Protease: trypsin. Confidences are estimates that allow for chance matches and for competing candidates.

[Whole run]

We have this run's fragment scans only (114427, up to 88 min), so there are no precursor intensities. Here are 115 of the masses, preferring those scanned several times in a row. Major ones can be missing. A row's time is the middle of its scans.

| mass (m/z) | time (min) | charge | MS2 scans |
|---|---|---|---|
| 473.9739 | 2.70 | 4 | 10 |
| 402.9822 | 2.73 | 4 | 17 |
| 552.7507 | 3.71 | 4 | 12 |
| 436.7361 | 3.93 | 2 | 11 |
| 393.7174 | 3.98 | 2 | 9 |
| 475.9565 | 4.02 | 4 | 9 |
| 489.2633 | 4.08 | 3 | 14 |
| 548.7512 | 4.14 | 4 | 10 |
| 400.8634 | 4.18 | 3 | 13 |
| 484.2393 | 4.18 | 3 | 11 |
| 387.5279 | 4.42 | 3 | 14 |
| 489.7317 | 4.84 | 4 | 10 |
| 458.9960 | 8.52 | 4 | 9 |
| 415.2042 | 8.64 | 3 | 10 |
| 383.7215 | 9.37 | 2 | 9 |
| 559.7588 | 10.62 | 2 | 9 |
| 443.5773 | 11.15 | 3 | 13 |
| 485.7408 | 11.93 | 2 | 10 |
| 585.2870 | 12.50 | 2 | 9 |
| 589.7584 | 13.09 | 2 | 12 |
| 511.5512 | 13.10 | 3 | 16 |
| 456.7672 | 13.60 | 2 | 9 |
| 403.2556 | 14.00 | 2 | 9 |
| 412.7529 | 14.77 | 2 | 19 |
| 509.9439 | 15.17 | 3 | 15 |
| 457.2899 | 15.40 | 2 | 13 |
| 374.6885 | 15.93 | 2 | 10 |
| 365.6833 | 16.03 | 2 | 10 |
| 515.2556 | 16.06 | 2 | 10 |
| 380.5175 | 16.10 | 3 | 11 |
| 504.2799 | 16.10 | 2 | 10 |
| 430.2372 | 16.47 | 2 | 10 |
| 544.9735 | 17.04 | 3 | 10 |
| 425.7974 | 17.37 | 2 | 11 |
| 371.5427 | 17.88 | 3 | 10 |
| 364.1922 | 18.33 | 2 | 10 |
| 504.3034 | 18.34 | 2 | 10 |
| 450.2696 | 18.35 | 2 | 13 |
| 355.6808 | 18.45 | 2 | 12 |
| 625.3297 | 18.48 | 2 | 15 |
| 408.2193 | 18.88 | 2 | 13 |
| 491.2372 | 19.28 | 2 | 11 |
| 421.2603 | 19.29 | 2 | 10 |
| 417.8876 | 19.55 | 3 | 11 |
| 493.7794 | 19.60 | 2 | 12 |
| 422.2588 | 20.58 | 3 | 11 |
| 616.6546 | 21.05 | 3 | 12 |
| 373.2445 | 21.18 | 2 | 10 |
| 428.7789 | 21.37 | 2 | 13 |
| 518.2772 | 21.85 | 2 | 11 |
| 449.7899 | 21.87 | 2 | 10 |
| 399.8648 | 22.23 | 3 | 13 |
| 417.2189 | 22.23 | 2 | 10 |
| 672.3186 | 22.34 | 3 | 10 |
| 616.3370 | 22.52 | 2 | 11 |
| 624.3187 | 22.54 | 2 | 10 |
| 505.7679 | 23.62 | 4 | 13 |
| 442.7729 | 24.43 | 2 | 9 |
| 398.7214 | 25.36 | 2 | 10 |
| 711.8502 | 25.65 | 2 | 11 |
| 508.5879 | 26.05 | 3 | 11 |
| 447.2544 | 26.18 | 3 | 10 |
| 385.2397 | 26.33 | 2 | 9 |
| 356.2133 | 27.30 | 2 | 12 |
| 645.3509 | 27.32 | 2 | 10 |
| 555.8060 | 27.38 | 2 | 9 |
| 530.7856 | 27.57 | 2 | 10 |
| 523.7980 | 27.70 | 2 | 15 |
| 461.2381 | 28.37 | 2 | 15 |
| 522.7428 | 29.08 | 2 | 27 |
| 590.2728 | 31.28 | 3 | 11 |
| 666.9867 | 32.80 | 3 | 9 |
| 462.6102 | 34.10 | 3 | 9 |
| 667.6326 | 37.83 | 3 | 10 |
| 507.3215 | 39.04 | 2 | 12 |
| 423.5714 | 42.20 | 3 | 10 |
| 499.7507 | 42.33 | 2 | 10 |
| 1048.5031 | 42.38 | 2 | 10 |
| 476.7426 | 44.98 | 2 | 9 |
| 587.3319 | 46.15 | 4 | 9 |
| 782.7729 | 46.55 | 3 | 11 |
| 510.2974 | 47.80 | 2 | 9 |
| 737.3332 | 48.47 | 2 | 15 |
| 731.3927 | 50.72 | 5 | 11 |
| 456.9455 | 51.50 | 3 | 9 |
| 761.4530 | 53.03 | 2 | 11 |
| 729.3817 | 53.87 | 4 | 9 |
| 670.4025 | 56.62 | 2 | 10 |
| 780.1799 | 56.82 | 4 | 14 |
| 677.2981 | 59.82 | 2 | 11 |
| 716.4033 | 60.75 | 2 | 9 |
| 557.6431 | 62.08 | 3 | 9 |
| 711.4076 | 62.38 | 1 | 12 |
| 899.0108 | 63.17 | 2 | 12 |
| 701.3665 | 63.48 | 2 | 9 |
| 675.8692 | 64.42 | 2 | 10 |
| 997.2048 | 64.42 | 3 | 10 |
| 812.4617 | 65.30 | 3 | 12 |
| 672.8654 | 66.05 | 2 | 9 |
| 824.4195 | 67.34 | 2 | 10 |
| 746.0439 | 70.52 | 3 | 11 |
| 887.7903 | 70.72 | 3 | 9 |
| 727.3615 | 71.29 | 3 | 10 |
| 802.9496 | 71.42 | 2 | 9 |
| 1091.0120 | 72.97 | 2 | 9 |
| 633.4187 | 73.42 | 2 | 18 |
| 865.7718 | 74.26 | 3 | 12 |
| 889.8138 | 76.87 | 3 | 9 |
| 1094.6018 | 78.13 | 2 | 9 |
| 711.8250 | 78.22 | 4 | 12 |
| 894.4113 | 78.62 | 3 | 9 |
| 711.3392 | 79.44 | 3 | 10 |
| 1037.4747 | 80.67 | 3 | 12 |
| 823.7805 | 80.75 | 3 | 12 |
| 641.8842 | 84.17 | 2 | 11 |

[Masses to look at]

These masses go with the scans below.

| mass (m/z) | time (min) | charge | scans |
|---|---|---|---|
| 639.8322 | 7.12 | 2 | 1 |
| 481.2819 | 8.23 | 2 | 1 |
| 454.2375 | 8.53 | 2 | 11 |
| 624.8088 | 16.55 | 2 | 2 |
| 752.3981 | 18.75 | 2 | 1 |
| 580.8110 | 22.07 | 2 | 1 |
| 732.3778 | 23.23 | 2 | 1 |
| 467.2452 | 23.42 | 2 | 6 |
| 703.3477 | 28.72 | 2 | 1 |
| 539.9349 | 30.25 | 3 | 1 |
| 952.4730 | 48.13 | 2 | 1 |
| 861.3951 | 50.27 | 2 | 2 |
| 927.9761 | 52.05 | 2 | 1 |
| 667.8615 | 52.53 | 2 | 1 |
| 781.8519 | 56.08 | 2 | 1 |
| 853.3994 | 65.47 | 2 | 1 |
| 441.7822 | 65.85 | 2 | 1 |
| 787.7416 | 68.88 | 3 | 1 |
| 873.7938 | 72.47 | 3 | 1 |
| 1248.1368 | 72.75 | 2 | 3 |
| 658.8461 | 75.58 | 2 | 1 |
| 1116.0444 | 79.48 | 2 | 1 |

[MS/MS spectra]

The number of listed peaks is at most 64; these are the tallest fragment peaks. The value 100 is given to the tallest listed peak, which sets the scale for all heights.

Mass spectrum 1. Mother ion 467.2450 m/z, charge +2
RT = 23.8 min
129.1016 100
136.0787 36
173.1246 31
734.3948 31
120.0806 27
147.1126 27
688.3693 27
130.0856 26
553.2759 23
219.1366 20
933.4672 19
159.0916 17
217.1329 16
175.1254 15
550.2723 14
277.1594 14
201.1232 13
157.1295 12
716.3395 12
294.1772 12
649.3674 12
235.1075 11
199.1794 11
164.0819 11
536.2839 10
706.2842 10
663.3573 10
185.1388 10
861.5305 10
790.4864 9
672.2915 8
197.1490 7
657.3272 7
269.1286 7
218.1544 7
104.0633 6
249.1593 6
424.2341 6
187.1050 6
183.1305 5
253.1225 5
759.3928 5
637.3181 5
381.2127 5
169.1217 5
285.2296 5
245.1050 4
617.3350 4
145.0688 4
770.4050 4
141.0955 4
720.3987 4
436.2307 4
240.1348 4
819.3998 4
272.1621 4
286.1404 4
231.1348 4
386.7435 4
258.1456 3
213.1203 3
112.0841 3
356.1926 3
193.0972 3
Ion assignments:
147.1126	y1
381.2127	y3
657.3272	y5
770.4050	y6
164.0819	b1
424.2341	b3
553.2759	b4
716.3395	b5
129.1016	y1-H2O
130.0856	y1-NH3
201.1232	y2-NH3
120.0806	immonium F
Likeliest peptide: (+26)-HLFEYAK
Probability: 90%

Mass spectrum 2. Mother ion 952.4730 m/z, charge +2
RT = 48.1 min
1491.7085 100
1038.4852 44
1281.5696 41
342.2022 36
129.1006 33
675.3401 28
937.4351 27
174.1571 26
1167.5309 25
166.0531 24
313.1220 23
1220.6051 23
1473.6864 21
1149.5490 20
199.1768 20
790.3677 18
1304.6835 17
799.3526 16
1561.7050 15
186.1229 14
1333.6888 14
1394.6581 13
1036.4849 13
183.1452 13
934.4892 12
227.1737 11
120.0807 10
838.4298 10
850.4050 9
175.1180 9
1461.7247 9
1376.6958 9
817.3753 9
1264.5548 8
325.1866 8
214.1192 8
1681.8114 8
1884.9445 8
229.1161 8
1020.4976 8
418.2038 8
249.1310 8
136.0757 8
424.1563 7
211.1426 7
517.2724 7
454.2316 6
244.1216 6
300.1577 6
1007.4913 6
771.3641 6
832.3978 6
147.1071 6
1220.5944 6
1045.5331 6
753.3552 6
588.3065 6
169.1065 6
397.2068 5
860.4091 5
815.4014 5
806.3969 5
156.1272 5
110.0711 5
Ion assignments:
175.1180	y1
418.2038	y3
517.2724	y4
588.3065	y5
675.3401	y6
790.3677	y7
937.4351	y8
1038.4852	y9
1167.5309	y10
1281.5696	y11
1394.6581	y12
1491.7085	y13
227.1737	b2
342.2022	b3
1264.5548	y11-NH3
1473.6864	y13-H2O
186.1229	int(VN-CO)
211.1426	int(PL)
214.1192	int(VN)
229.1161	int(LD)
300.1577	int(LDA)
325.1866	int(PLN)
397.2068	int(LDAP)
454.2316	int(PLNE)
120.0807	immonium F
Likeliest peptide: LLDAPLNETFDSAVNER
Probability: 99%

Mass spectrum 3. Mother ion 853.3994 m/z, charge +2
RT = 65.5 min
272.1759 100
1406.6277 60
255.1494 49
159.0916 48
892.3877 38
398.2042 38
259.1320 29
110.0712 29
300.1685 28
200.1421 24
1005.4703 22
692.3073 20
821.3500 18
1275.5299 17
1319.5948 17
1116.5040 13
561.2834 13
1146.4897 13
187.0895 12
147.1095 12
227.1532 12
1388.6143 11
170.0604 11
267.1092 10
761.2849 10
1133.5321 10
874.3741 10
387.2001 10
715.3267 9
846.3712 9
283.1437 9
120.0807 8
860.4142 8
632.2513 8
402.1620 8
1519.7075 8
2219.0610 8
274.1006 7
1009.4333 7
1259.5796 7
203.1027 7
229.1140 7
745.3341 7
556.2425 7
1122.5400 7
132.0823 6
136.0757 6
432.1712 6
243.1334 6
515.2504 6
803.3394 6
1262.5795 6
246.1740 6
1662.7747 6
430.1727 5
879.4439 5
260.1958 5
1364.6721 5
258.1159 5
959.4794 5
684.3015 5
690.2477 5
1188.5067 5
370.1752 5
Ion assignments:
398.2042	y3
692.3073	y5
821.3500	y6
892.3877	y7
1005.4703	y8
1133.5321	y9
1262.5795	y10
1319.5948	y11
1406.6277	y12
1519.7075	y13
300.1685	b2
387.2001	b3
243.1334	y2-H2O
803.3394	y6-H2O
874.3741	y7-H2O
1116.5040	y9-NH3
1388.6143	y12-H2O
684.3015	b6-NH3
272.1759	a2
267.1092	int(HE)
402.1620	int(SGEQ)
430.1727	int(YHE)
432.1712	int(MYH)
110.0712	immonium H
136.0757	immonium Y
159.0916	immonium W
Likeliest peptide: WLSGEQLAEMYHEL
Probability: 99%

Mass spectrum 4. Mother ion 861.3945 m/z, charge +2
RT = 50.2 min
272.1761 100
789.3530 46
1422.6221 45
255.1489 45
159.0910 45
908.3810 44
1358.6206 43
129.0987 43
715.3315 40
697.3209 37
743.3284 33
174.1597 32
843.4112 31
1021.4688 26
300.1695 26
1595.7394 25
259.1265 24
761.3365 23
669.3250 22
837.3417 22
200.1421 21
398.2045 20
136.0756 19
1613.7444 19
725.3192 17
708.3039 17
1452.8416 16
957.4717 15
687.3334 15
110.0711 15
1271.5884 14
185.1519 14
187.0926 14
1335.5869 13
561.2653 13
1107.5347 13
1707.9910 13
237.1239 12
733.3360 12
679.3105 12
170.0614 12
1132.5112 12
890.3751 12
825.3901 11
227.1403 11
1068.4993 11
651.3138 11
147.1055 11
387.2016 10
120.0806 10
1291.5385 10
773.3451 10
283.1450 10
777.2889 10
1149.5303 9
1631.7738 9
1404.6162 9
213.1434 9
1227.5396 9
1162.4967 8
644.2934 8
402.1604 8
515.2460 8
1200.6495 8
Relative to scan 3, the neutral mass is about 15.99 Da heavier. Shared peaks include that scan's b2, b3 and y3. Moved by the same mass: that scan's y5 to 708.3039, y6 to 837.3417, y7 to 908.3810, y8 to 1021.4688, y9 to 1149.5303.
Ion assignments:
398.2045	y3
561.2653	y4
708.3039	y5
837.3417	y6
908.3810	y7
1021.4688	y8
1149.5303	y9
1335.5869	y11
1422.6221	y12
300.1695	b2
387.2016	b3
773.3451	y6-CH4SO
890.3751	y7-H2O
957.4717	y8-CH4SO
1132.5112	y9-NH3
1271.5884	y11-CH4SO
1358.6206	y12-CH4SO
1404.6162	y12-H2O
272.1761	a2
402.1604	int(SGEQ)
110.0711	immonium H
136.0756	immonium Y
159.0910	immonium W
Likeliest peptide: WLSGEQLAEM(ox)YHEL
Probability: 99%

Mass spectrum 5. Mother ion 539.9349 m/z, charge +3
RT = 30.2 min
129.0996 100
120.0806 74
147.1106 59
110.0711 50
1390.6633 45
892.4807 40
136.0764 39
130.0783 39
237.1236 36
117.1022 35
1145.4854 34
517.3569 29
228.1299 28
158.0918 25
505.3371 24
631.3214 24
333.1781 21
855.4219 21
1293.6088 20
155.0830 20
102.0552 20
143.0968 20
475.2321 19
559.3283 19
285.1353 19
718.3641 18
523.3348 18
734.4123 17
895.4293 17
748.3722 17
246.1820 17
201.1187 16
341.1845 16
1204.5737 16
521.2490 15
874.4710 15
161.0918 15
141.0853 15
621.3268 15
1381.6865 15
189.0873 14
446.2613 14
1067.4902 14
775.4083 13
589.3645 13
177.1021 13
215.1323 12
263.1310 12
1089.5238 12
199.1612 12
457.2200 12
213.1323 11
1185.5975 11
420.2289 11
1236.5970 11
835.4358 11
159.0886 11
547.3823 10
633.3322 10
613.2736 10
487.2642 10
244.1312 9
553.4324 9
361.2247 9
Ion assignments:
147.1106	y1
246.1820	y2
718.3641	y6
855.4219	y7
1089.5238	y9
1236.5970	y10
1293.6088	y11
1390.6633	y12
102.0552	immonium E
110.0711	immonium H
120.0806	immonium F
Likeliest peptide: VQPGFSFHDVEEVK
Probability: 99%

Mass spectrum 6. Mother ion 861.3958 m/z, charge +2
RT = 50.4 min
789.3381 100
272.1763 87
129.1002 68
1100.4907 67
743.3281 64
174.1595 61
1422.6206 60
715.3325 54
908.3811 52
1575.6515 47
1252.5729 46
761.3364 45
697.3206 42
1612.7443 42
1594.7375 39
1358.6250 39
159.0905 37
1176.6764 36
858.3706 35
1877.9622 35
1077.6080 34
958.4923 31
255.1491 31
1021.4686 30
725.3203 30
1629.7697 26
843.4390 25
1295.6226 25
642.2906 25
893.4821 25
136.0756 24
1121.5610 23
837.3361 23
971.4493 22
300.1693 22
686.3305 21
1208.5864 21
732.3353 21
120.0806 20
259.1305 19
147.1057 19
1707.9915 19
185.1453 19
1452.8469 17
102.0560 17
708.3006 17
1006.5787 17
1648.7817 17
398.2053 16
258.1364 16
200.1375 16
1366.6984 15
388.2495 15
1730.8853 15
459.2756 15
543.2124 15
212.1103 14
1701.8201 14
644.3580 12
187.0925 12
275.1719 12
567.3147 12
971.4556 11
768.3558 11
Same precursor as scan 4 and at about the same time. Shared peaks include scan 4's b2, y3, y5, y6, y7, y8 and y12.
Ion assignments:
398.2053	y3
708.3006	y5
837.3361	y6
908.3811	y7
1021.4686	y8
1422.6206	y12
768.3558	y13 2+
300.1693	b2
1358.6250	y12-CH4SO
272.1763	a2
102.0560	immonium E
136.0756	immonium Y
159.0905	immonium W
Likeliest peptide: WLSGEQLAEM(ox)YHEL
Probability: 99%

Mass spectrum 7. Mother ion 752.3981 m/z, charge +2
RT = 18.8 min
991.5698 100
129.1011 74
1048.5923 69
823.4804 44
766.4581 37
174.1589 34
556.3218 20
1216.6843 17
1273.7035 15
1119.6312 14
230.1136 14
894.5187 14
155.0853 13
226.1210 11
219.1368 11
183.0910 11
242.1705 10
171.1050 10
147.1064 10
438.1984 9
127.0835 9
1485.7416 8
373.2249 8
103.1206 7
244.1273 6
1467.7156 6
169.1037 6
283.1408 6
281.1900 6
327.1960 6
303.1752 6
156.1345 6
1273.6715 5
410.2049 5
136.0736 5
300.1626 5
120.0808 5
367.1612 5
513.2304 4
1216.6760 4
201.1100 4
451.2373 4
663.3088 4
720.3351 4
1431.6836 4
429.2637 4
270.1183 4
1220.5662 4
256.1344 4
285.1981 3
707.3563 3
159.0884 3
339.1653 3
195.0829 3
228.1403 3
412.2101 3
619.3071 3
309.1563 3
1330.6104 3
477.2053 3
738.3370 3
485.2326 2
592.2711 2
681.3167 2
Ion assignments:
303.1752	y3
556.3218	y6
766.4581	y8
823.4804	y9
894.5187	y10
991.5698	y11
1048.5923	y12
1119.6312	y13
1216.6760	y14
1273.7035	y15
513.2304	b6
681.3167	b8
738.3370	b9
367.1612	b4-H2O
438.1984	b5-H2O
592.2711	b7-H2O
663.3088	b8-H2O
720.3351	b9-H2O
485.2326	a6
226.1210	int(GPA)
283.1408	int(GPAG)
Likeliest peptide: ETGPAGPAGPIGPVGAR
Probability: 99%

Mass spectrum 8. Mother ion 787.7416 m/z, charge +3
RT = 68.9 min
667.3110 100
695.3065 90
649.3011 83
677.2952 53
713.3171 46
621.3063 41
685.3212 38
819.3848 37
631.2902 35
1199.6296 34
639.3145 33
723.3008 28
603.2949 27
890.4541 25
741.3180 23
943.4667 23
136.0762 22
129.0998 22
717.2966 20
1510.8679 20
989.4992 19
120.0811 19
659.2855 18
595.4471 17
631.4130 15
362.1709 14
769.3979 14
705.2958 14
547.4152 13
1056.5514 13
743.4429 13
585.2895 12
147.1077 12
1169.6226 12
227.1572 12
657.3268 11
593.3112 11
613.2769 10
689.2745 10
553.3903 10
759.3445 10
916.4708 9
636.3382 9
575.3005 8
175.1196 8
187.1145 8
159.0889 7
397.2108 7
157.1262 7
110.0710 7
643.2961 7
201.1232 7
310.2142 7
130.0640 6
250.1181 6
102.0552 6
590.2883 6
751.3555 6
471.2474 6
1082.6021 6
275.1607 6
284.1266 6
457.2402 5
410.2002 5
Ion assignments:
175.1196	y1
819.3848	y7
410.2002	y7 2+
989.4992	y9
1199.6296	y11
677.2952	b6
705.2958	y6-NH3
659.2855	b6-H2O
717.2966	b7-NH3
250.1181	a2
649.3011	a6
102.0552	immonium E
136.0762	immonium Y
Likeliest peptide: NYVGENGLSLIPLVAPSTTEER via the M+2 peak
Probability: 40%
Next best: NYVGEN(deam)GLSLIPLVAPSTTEER via the M+1 peak [15%]
Either deamidation, or the instrument picked a heavier isotope.

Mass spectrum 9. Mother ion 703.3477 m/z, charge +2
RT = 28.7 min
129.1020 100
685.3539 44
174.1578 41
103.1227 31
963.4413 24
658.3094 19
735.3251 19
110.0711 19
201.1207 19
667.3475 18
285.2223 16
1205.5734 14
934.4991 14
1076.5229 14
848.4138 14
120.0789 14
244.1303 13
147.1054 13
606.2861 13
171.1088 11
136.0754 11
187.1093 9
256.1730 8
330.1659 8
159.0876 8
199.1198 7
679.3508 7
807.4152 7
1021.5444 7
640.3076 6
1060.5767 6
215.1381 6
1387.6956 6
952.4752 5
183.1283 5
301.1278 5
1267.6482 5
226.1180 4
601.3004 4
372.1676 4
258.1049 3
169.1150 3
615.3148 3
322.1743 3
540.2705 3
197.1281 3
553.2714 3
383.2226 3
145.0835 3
Ion assignments:
606.2861	y6
735.3251	y7
848.4138	y8
963.4413	y9
1076.5229	y10
1205.5734	y11
201.1207	b2
330.1659	b3
540.2705	b5-H2O
Likeliest peptide: SIELDIESGSEAR
Probability: 90%

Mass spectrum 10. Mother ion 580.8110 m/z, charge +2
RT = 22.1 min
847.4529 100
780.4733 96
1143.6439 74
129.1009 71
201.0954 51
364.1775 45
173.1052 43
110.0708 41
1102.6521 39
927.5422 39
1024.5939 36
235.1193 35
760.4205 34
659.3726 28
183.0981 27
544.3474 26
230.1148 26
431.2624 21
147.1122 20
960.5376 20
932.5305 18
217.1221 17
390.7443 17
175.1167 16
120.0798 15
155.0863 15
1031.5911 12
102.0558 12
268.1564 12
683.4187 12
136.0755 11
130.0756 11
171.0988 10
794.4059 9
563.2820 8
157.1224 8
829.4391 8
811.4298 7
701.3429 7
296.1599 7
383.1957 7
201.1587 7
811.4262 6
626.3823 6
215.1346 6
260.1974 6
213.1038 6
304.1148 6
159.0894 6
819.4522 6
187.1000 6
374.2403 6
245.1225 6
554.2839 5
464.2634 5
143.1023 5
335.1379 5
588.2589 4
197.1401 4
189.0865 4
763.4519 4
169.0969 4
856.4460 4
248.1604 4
Ion assignments:
147.1122	y1
260.1974	y2
374.2403	y3
431.2624	y4
544.3474	y5
659.3726	y6
760.4205	y7
847.4529	y8
960.5376	y9
129.1009	y1-H2O
829.4391	y8-H2O
296.1599	b3-H2O
383.1957	b4-H2O
102.0558	a1
304.1148	int(STD)
Likeliest peptide: EAISTDIGNIK
Probability: 99%

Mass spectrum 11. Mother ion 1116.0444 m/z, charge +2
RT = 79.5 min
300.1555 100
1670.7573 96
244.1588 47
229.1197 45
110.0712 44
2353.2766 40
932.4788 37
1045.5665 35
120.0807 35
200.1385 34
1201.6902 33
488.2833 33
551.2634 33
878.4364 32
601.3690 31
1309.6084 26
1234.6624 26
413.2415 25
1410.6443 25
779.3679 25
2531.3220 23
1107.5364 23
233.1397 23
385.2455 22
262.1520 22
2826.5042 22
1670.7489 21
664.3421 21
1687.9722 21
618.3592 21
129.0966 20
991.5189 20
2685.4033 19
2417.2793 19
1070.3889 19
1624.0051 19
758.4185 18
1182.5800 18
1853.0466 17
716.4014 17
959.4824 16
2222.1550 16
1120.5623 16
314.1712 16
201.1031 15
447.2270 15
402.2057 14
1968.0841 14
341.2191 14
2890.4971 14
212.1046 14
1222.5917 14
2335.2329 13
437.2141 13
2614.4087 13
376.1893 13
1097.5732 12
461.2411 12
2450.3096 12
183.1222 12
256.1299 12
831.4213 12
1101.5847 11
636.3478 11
Ion assignments:
488.2833	y4
601.3690	y5
716.4014	y6
831.4213	y7
1107.5364	y9
1309.6084	y11
1410.6443	y12
1670.7573	y14
229.1197	b2
300.1555	b3
413.2415	b4
385.2455	a4
314.1712	int(EAL)
461.2411	int(EALF)
120.0807	immonium F
Likeliest peptide: VEALFPYTSDFEDDLPFPK via the M+1 peak
Probability: 90%

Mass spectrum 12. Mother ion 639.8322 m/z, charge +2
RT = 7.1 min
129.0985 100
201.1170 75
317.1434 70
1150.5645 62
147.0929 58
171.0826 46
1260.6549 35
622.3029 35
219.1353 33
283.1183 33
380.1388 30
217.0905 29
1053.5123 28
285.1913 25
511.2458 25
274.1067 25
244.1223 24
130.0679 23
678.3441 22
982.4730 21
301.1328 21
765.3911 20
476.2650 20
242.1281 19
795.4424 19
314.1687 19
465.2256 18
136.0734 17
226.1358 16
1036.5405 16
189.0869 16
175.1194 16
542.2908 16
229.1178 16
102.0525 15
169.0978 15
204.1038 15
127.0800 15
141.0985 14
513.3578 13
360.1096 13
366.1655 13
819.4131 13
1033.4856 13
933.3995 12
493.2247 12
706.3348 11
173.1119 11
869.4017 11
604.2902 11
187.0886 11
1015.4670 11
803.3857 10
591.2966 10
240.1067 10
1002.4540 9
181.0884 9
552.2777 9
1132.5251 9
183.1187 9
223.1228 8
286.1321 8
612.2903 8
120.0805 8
Ion assignments:
476.2650	y4
591.2966	y5
706.3348	y6
819.4131	y7
982.4730	y8
1053.5123	y9
1150.5645	y10
803.3857	b7
1033.4856	b9
1015.4670	b9-H2O
136.0734	immonium Y
Likeliest peptide: KPAYLDDETVK
Probability: 99%

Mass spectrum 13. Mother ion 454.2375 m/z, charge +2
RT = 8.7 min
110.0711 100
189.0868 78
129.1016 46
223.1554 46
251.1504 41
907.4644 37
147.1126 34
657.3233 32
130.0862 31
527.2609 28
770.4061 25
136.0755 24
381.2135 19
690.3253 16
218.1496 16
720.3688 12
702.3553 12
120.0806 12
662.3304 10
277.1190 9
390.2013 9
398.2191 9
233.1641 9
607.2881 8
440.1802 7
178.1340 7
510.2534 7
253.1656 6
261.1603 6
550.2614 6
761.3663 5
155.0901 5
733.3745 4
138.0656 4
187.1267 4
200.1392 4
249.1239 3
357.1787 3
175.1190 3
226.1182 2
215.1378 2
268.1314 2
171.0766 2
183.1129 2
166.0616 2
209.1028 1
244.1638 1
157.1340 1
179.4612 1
Compared with scan 1, this peptide measures about 26.01 Da lighter. The peaks in common include that scan's y1, y3, y5 and y6. Moved by the same mass: scan 1's b3 to 398.2191, b4 to 527.2609, b5 to 690.3253.
Ion assignments:
147.1126	y1
218.1496	y2
381.2135	y3
510.2534	y4
657.3233	y5
770.4061	y6
251.1504	b2
398.2191	b3
527.2609	b4
690.3253	b5
761.3663	b6
129.1016	y1-H2O
130.0862	y1-NH3
200.1392	y2-H2O
223.1554	a2
662.3304	a5
907.4644	precursor
233.1641	int(LF-CO)
249.1239	int(FE-CO)
261.1603	int(LF)
277.1190	int(FE)
390.2013	int(LFE)
440.1802	int(FEY)
110.0711	immonium H
120.0806	immonium F
136.0755	immonium Y
Likeliest peptide: HLFEYAK
Probability: 99%

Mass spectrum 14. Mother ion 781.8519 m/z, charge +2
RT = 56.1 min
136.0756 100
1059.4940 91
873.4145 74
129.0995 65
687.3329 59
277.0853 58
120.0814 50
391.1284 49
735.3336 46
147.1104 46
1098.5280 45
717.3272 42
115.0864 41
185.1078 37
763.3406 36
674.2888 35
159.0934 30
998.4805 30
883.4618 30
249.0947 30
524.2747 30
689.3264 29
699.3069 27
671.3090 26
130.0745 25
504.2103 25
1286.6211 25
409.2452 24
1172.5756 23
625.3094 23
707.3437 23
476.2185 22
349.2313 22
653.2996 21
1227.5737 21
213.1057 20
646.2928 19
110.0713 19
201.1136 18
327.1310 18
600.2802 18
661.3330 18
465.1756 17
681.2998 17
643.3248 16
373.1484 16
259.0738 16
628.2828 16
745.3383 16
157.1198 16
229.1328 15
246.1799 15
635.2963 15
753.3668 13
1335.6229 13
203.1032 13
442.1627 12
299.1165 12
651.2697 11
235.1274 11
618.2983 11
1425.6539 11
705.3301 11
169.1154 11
Ion assignments:
147.1104	y1
246.1799	y2
409.2452	y3
524.2747	y4
687.3329	y5
873.4145	y6
1059.4940	y7
1172.5756	y8
1286.6211	y9
277.0853	b2
391.1284	b3
504.2103	b4
635.2963	y9-NH3 2+
259.0738	b2-H2O
327.1310	b3-CH4SO
476.2185	a4
442.1627	int(YDY)
465.1756	int(WYD)
136.0756	immonium Y
159.0934	immonium W
Likeliest peptide: M(ox)ENIWWYDYVK
Probability: 99%

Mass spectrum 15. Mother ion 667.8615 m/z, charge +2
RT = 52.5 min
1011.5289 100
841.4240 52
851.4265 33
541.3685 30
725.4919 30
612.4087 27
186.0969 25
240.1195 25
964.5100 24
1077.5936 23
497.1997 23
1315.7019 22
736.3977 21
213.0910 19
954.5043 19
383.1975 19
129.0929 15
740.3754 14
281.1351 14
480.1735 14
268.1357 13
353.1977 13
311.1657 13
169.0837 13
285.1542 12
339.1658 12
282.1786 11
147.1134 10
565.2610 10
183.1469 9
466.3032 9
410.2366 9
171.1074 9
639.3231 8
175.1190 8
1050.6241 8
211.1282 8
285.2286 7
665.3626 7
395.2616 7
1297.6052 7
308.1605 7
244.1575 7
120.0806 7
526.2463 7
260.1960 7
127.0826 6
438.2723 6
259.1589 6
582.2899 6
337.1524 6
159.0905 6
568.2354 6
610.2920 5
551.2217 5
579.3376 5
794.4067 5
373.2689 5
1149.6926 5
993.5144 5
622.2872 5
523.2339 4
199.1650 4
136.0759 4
Ion assignments:
175.1190	y1
665.3626	y5
736.3977	y6
851.4265	y7
964.5100	y8
1077.5936	y9
120.0806	immonium F
Likeliest peptide: QQLLDATEIFR via the M+1 peak
Probability: 90%

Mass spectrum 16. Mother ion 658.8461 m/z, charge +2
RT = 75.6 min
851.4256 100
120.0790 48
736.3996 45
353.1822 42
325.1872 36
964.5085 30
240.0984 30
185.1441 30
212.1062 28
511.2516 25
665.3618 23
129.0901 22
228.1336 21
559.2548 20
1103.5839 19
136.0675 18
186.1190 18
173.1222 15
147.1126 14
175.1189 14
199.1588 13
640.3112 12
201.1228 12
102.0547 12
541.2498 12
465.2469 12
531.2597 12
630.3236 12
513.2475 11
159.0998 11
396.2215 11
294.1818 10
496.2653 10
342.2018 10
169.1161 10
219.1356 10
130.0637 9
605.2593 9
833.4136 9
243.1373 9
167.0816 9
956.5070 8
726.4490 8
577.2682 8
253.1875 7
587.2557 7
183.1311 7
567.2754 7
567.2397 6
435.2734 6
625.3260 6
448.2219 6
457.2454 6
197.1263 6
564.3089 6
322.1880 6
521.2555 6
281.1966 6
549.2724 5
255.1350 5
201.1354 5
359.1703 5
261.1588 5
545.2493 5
Ion assignments:
175.1189	y1
322.1880	y2
435.2734	y3
564.3089	y4
665.3618	y5
736.3996	y6
851.4256	y7
964.5085	y8
240.0984	b2
353.1822	b3
833.4136	y7-H2O
212.1062	a2
325.1872	a3
261.1588	int(IF)
342.2018	int(LLD)
102.0547	immonium E
120.0790	immonium F
Likeliest peptide: (pyro)-QQLLDATEIFR
Probability: 99%

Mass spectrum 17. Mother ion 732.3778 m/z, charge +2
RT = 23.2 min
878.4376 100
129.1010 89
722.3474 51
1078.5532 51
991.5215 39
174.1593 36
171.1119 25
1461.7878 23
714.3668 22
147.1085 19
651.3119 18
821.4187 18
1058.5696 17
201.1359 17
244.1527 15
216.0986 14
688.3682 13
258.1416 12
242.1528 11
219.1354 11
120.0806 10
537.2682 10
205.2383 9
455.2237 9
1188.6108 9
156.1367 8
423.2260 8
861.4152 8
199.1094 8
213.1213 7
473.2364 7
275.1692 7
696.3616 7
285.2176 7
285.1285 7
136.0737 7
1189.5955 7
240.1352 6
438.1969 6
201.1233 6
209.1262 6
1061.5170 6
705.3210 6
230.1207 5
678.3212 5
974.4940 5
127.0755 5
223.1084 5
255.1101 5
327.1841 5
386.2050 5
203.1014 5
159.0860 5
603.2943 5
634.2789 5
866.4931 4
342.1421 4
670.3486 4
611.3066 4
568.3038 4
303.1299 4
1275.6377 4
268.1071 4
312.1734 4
Ion assignments:
423.2260	y3
537.2682	y4
651.3119	y5
722.3474	y6
821.4187	y7
878.4376	y8
991.5215	y9
1078.5532	y10
171.1119	b2
258.1416	b3
386.2050	b4
473.2364	b5
1188.6108	b12
129.1010	y1-H2O
634.2789	y5-NH3
705.3210	y6-NH3
861.4152	y8-NH3
974.4940	y9-NH3
1061.5170	y10-NH3
1189.5955	y11-NH3
1275.6377	y12-H2O
240.1352	b3-H2O
455.2237	b5-H2O
568.3038	b6-H2O
201.1233	int(SL)
216.0986	int(SQ)
303.1299	int(SQS)
120.0806	immonium F
Likeliest peptide: LGSQSLGVANNFEK
Probability: 99%

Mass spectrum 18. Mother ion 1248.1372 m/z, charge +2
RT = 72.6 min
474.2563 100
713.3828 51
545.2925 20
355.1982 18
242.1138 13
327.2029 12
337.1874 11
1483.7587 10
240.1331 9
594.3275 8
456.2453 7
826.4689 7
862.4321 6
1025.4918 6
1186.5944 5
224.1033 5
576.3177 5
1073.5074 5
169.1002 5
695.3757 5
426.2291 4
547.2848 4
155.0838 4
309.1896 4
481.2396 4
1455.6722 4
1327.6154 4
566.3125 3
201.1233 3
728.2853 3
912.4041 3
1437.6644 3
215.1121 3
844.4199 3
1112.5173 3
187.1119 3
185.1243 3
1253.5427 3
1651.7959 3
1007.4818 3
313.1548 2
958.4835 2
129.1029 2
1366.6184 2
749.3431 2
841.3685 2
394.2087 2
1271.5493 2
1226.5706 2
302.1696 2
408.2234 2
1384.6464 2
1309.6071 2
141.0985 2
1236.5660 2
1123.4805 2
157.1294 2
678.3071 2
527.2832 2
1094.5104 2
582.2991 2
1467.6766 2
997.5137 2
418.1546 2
Ion assignments:
474.2563	y5
545.2925	y6
713.3828	y8
826.4689	y9
862.4321	b9
1025.4918	b10
1112.5173	b11
1226.5706	b12
1327.6154	b13
1384.6464	b14
1455.6722	b15
302.1696	y3-H2O
456.2453	y5-H2O
527.2832	y6-H2O
695.3757	y8-H2O
844.4199	b9-H2O
1007.4818	b10-H2O
1094.5104	b11-H2O
1309.6071	b13-H2O
1366.6184	b14-H2O
1437.6644	b15-H2O
1651.7959	b17-H2O
201.1233	int(IS)
224.1033	int(PGS-H2O)
240.1331	int(PAA)
242.1138	int(PGS)
337.1874	int(PAAP)
355.1982	int(PGSL)
394.2087	int(PAAPG)
481.2396	int(PAAPGS)
Likeliest peptide: AIISGSADFYSNTGALTLPAAPGSLT
Probability: 90%

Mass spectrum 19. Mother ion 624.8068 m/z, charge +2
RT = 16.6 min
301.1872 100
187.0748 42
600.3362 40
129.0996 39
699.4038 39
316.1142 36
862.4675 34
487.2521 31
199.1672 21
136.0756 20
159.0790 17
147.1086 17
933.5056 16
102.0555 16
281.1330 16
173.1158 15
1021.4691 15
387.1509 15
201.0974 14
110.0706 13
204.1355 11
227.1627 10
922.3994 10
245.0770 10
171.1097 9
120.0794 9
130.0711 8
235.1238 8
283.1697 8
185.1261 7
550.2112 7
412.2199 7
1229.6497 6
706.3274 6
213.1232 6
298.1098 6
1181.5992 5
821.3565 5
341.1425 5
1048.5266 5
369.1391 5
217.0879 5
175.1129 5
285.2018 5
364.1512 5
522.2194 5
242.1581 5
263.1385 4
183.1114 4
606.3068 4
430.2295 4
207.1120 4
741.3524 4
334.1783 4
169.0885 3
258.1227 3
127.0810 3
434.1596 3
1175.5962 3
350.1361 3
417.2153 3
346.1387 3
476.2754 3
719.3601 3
Ion assignments:
204.1355	y2
301.1872	y3
430.2295	y4
487.2521	y5
600.3362	y6
699.4038	y7
862.4675	y8
933.5056	y9
316.1142	b3
387.1509	b4
550.2112	b5
412.2199	y4-H2O
369.1391	b4-H2O
159.0790	a2
522.2194	a5
245.0770	int(DE)
263.1385	int(YV)
334.1783	int(AYV)
346.1387	int(EAY-H2O)
364.1512	int(EAY)
102.0555	immonium E
136.0756	immonium Y
Likeliest peptide: ADEAYVIGEPGK
Probability: 99%

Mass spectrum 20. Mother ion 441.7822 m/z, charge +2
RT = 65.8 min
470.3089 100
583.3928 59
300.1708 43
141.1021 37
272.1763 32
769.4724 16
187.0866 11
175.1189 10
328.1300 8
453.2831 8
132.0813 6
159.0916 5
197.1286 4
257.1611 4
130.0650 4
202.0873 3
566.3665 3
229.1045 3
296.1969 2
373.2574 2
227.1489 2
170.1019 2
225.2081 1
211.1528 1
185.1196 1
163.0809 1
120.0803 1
Ion assignments:
175.1189	y1
373.2574	y3
470.3089	y4
583.3928	y5
769.4724	y6
300.1708	b2
257.1611	y2-NH3
453.2831	y4-NH3
566.3665	y5-NH3
272.1763	a2
197.1286	int(PV)
296.1969	int(PVV)
159.0916	immonium W
Likeliest peptide: LWIPVVR
Probability: 99%

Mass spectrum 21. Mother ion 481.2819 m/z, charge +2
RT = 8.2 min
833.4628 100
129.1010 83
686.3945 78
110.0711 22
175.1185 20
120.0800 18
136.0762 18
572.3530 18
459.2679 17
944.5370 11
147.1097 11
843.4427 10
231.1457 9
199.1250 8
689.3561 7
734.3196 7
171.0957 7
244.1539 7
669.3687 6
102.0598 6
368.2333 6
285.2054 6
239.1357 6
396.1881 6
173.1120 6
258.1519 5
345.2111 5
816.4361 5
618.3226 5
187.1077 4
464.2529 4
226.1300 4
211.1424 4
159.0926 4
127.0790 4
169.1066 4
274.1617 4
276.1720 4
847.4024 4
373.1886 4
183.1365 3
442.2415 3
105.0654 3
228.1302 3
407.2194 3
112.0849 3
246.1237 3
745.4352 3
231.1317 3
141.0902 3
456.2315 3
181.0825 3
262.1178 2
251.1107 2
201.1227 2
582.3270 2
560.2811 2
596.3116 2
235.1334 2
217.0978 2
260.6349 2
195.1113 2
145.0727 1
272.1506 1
Ion assignments:
175.1185	y1
459.2679	y4
572.3530	y5
686.3945	y6
833.4628	y7
276.1720	b2
442.2415	y4-NH3
669.3687	y6-NH3
816.4361	y7-NH3
373.1886	b3-NH3
262.1178	int(FN)
120.0800	immonium F
Likeliest peptide: KFNINAVR
Probability: 99%

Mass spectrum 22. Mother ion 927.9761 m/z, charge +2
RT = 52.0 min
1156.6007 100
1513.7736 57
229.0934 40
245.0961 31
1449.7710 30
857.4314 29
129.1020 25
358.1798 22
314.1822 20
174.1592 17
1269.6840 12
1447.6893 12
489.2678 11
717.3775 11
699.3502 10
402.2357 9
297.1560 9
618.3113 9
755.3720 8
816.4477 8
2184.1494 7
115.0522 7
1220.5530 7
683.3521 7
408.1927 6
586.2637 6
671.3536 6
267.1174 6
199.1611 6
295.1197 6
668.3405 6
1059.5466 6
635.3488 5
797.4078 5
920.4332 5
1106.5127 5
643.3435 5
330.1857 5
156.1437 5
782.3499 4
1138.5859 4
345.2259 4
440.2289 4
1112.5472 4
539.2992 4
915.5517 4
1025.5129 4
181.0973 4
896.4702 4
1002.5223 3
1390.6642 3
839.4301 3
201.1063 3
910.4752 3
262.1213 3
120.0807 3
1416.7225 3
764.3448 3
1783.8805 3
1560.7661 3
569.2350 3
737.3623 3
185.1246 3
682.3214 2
Ion assignments:
402.2357	y4
489.2678	y5
618.3113	y6
717.3775	y7
816.4477	y8
1002.5223	y9
1059.5466	y10
1156.6007	y11
1269.6840	y12
635.3488	y12 2+
1416.7225	y13
1513.7736	y14
115.0522	b2
229.0934	b3
586.2637	b6
699.3502	b7
129.1020	y1-H2O
1449.7710	y14-CH4SO
569.2350	b6-NH3
682.3214	b7-NH3
671.3536	a7
245.0961	int(PM(ox))
358.1798	int(IPM(ox))
440.2289	int(PGWV)
539.2992	int(PGWVV)
668.3405	int(PGWVVE)
Likeliest peptide: GGNIPM(ox)IPGWVVESPTGK
Probability: 99%

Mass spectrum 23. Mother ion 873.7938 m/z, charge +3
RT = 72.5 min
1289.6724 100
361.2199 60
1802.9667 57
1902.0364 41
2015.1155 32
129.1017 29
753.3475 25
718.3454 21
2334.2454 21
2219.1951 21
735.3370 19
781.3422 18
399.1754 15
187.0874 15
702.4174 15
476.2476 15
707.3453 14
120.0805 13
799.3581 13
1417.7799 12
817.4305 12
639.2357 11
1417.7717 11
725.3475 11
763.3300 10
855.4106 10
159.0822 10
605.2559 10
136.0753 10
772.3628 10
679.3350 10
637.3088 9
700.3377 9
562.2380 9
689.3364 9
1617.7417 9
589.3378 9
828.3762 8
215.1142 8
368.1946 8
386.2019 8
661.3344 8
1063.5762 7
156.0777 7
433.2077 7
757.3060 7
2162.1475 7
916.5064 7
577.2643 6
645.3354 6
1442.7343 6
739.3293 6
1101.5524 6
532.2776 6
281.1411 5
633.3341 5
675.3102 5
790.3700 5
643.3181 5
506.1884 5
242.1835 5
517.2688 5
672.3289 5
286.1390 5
Ion assignments:
361.2199	y3
476.2476	y4
589.3378	y5
702.4174	y6
817.4305	y7
916.5064	y8
1063.5762	y9
1289.6724	y11
645.3354	y11 2+
1417.7717	y12
1902.0364	y18
2015.1155	y19
2162.1475	y20
2219.1951	y21
2334.2454	y22
286.1390	b3
605.2559	b6
718.3454	b7
1802.9667	b18
700.3377	b7-H2O
577.2643	a6
433.2077	int(DGFL)
120.0805	immonium F
Likeliest peptide: ADVDGFLVGGASLKPEFVDIIN(deam)SRV
Probability: 99%

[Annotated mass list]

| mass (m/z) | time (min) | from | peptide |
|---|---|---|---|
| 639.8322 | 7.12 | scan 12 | KPAYLDDETVK |
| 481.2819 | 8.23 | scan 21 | KFNINAVR |
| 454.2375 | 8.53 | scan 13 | HLFEYAK |
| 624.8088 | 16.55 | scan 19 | ADEAYVIGEPGK |
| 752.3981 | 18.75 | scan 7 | ETGPAGPAGPIGPVGAR |
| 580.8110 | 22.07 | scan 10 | EAISTDIGNIK |
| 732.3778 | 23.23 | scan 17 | LGSQSLGVANNFEK |
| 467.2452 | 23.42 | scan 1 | (+26)-HLFEYAK |
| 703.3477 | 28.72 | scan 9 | SIELDIESGSEAR |
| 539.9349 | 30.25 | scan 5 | VQPGFSFHDVEEVK |
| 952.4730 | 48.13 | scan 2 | LLDAPLNETFDSAVNER |
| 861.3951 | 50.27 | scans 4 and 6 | WLSGEQLAEM(ox)YHEL |
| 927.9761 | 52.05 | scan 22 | GGNIPM(ox)IPGWVVESPTGK |
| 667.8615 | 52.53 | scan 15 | QQLLDATEIFR via the M+1 peak |
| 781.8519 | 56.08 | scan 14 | M(ox)ENIWWYDYVK |
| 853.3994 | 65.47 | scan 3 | WLSGEQLAEMYHEL |
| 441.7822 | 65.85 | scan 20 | LWIPVVR |
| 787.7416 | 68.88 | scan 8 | NYVGENGLSLIPLVAPSTTEER via the M+2 peak (only a guess) |
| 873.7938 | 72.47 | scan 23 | ADVDGFLVGGASLKPEFVDIIN(deam)SRV |
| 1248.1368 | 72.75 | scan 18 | AIISGSADFYSNTGALTLPAAPGSLT |
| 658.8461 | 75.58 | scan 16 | (pyro)-QQLLDATEIFR |
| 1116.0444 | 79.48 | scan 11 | VEALFPYTSDFEDDLPFPK via the M+1 peak |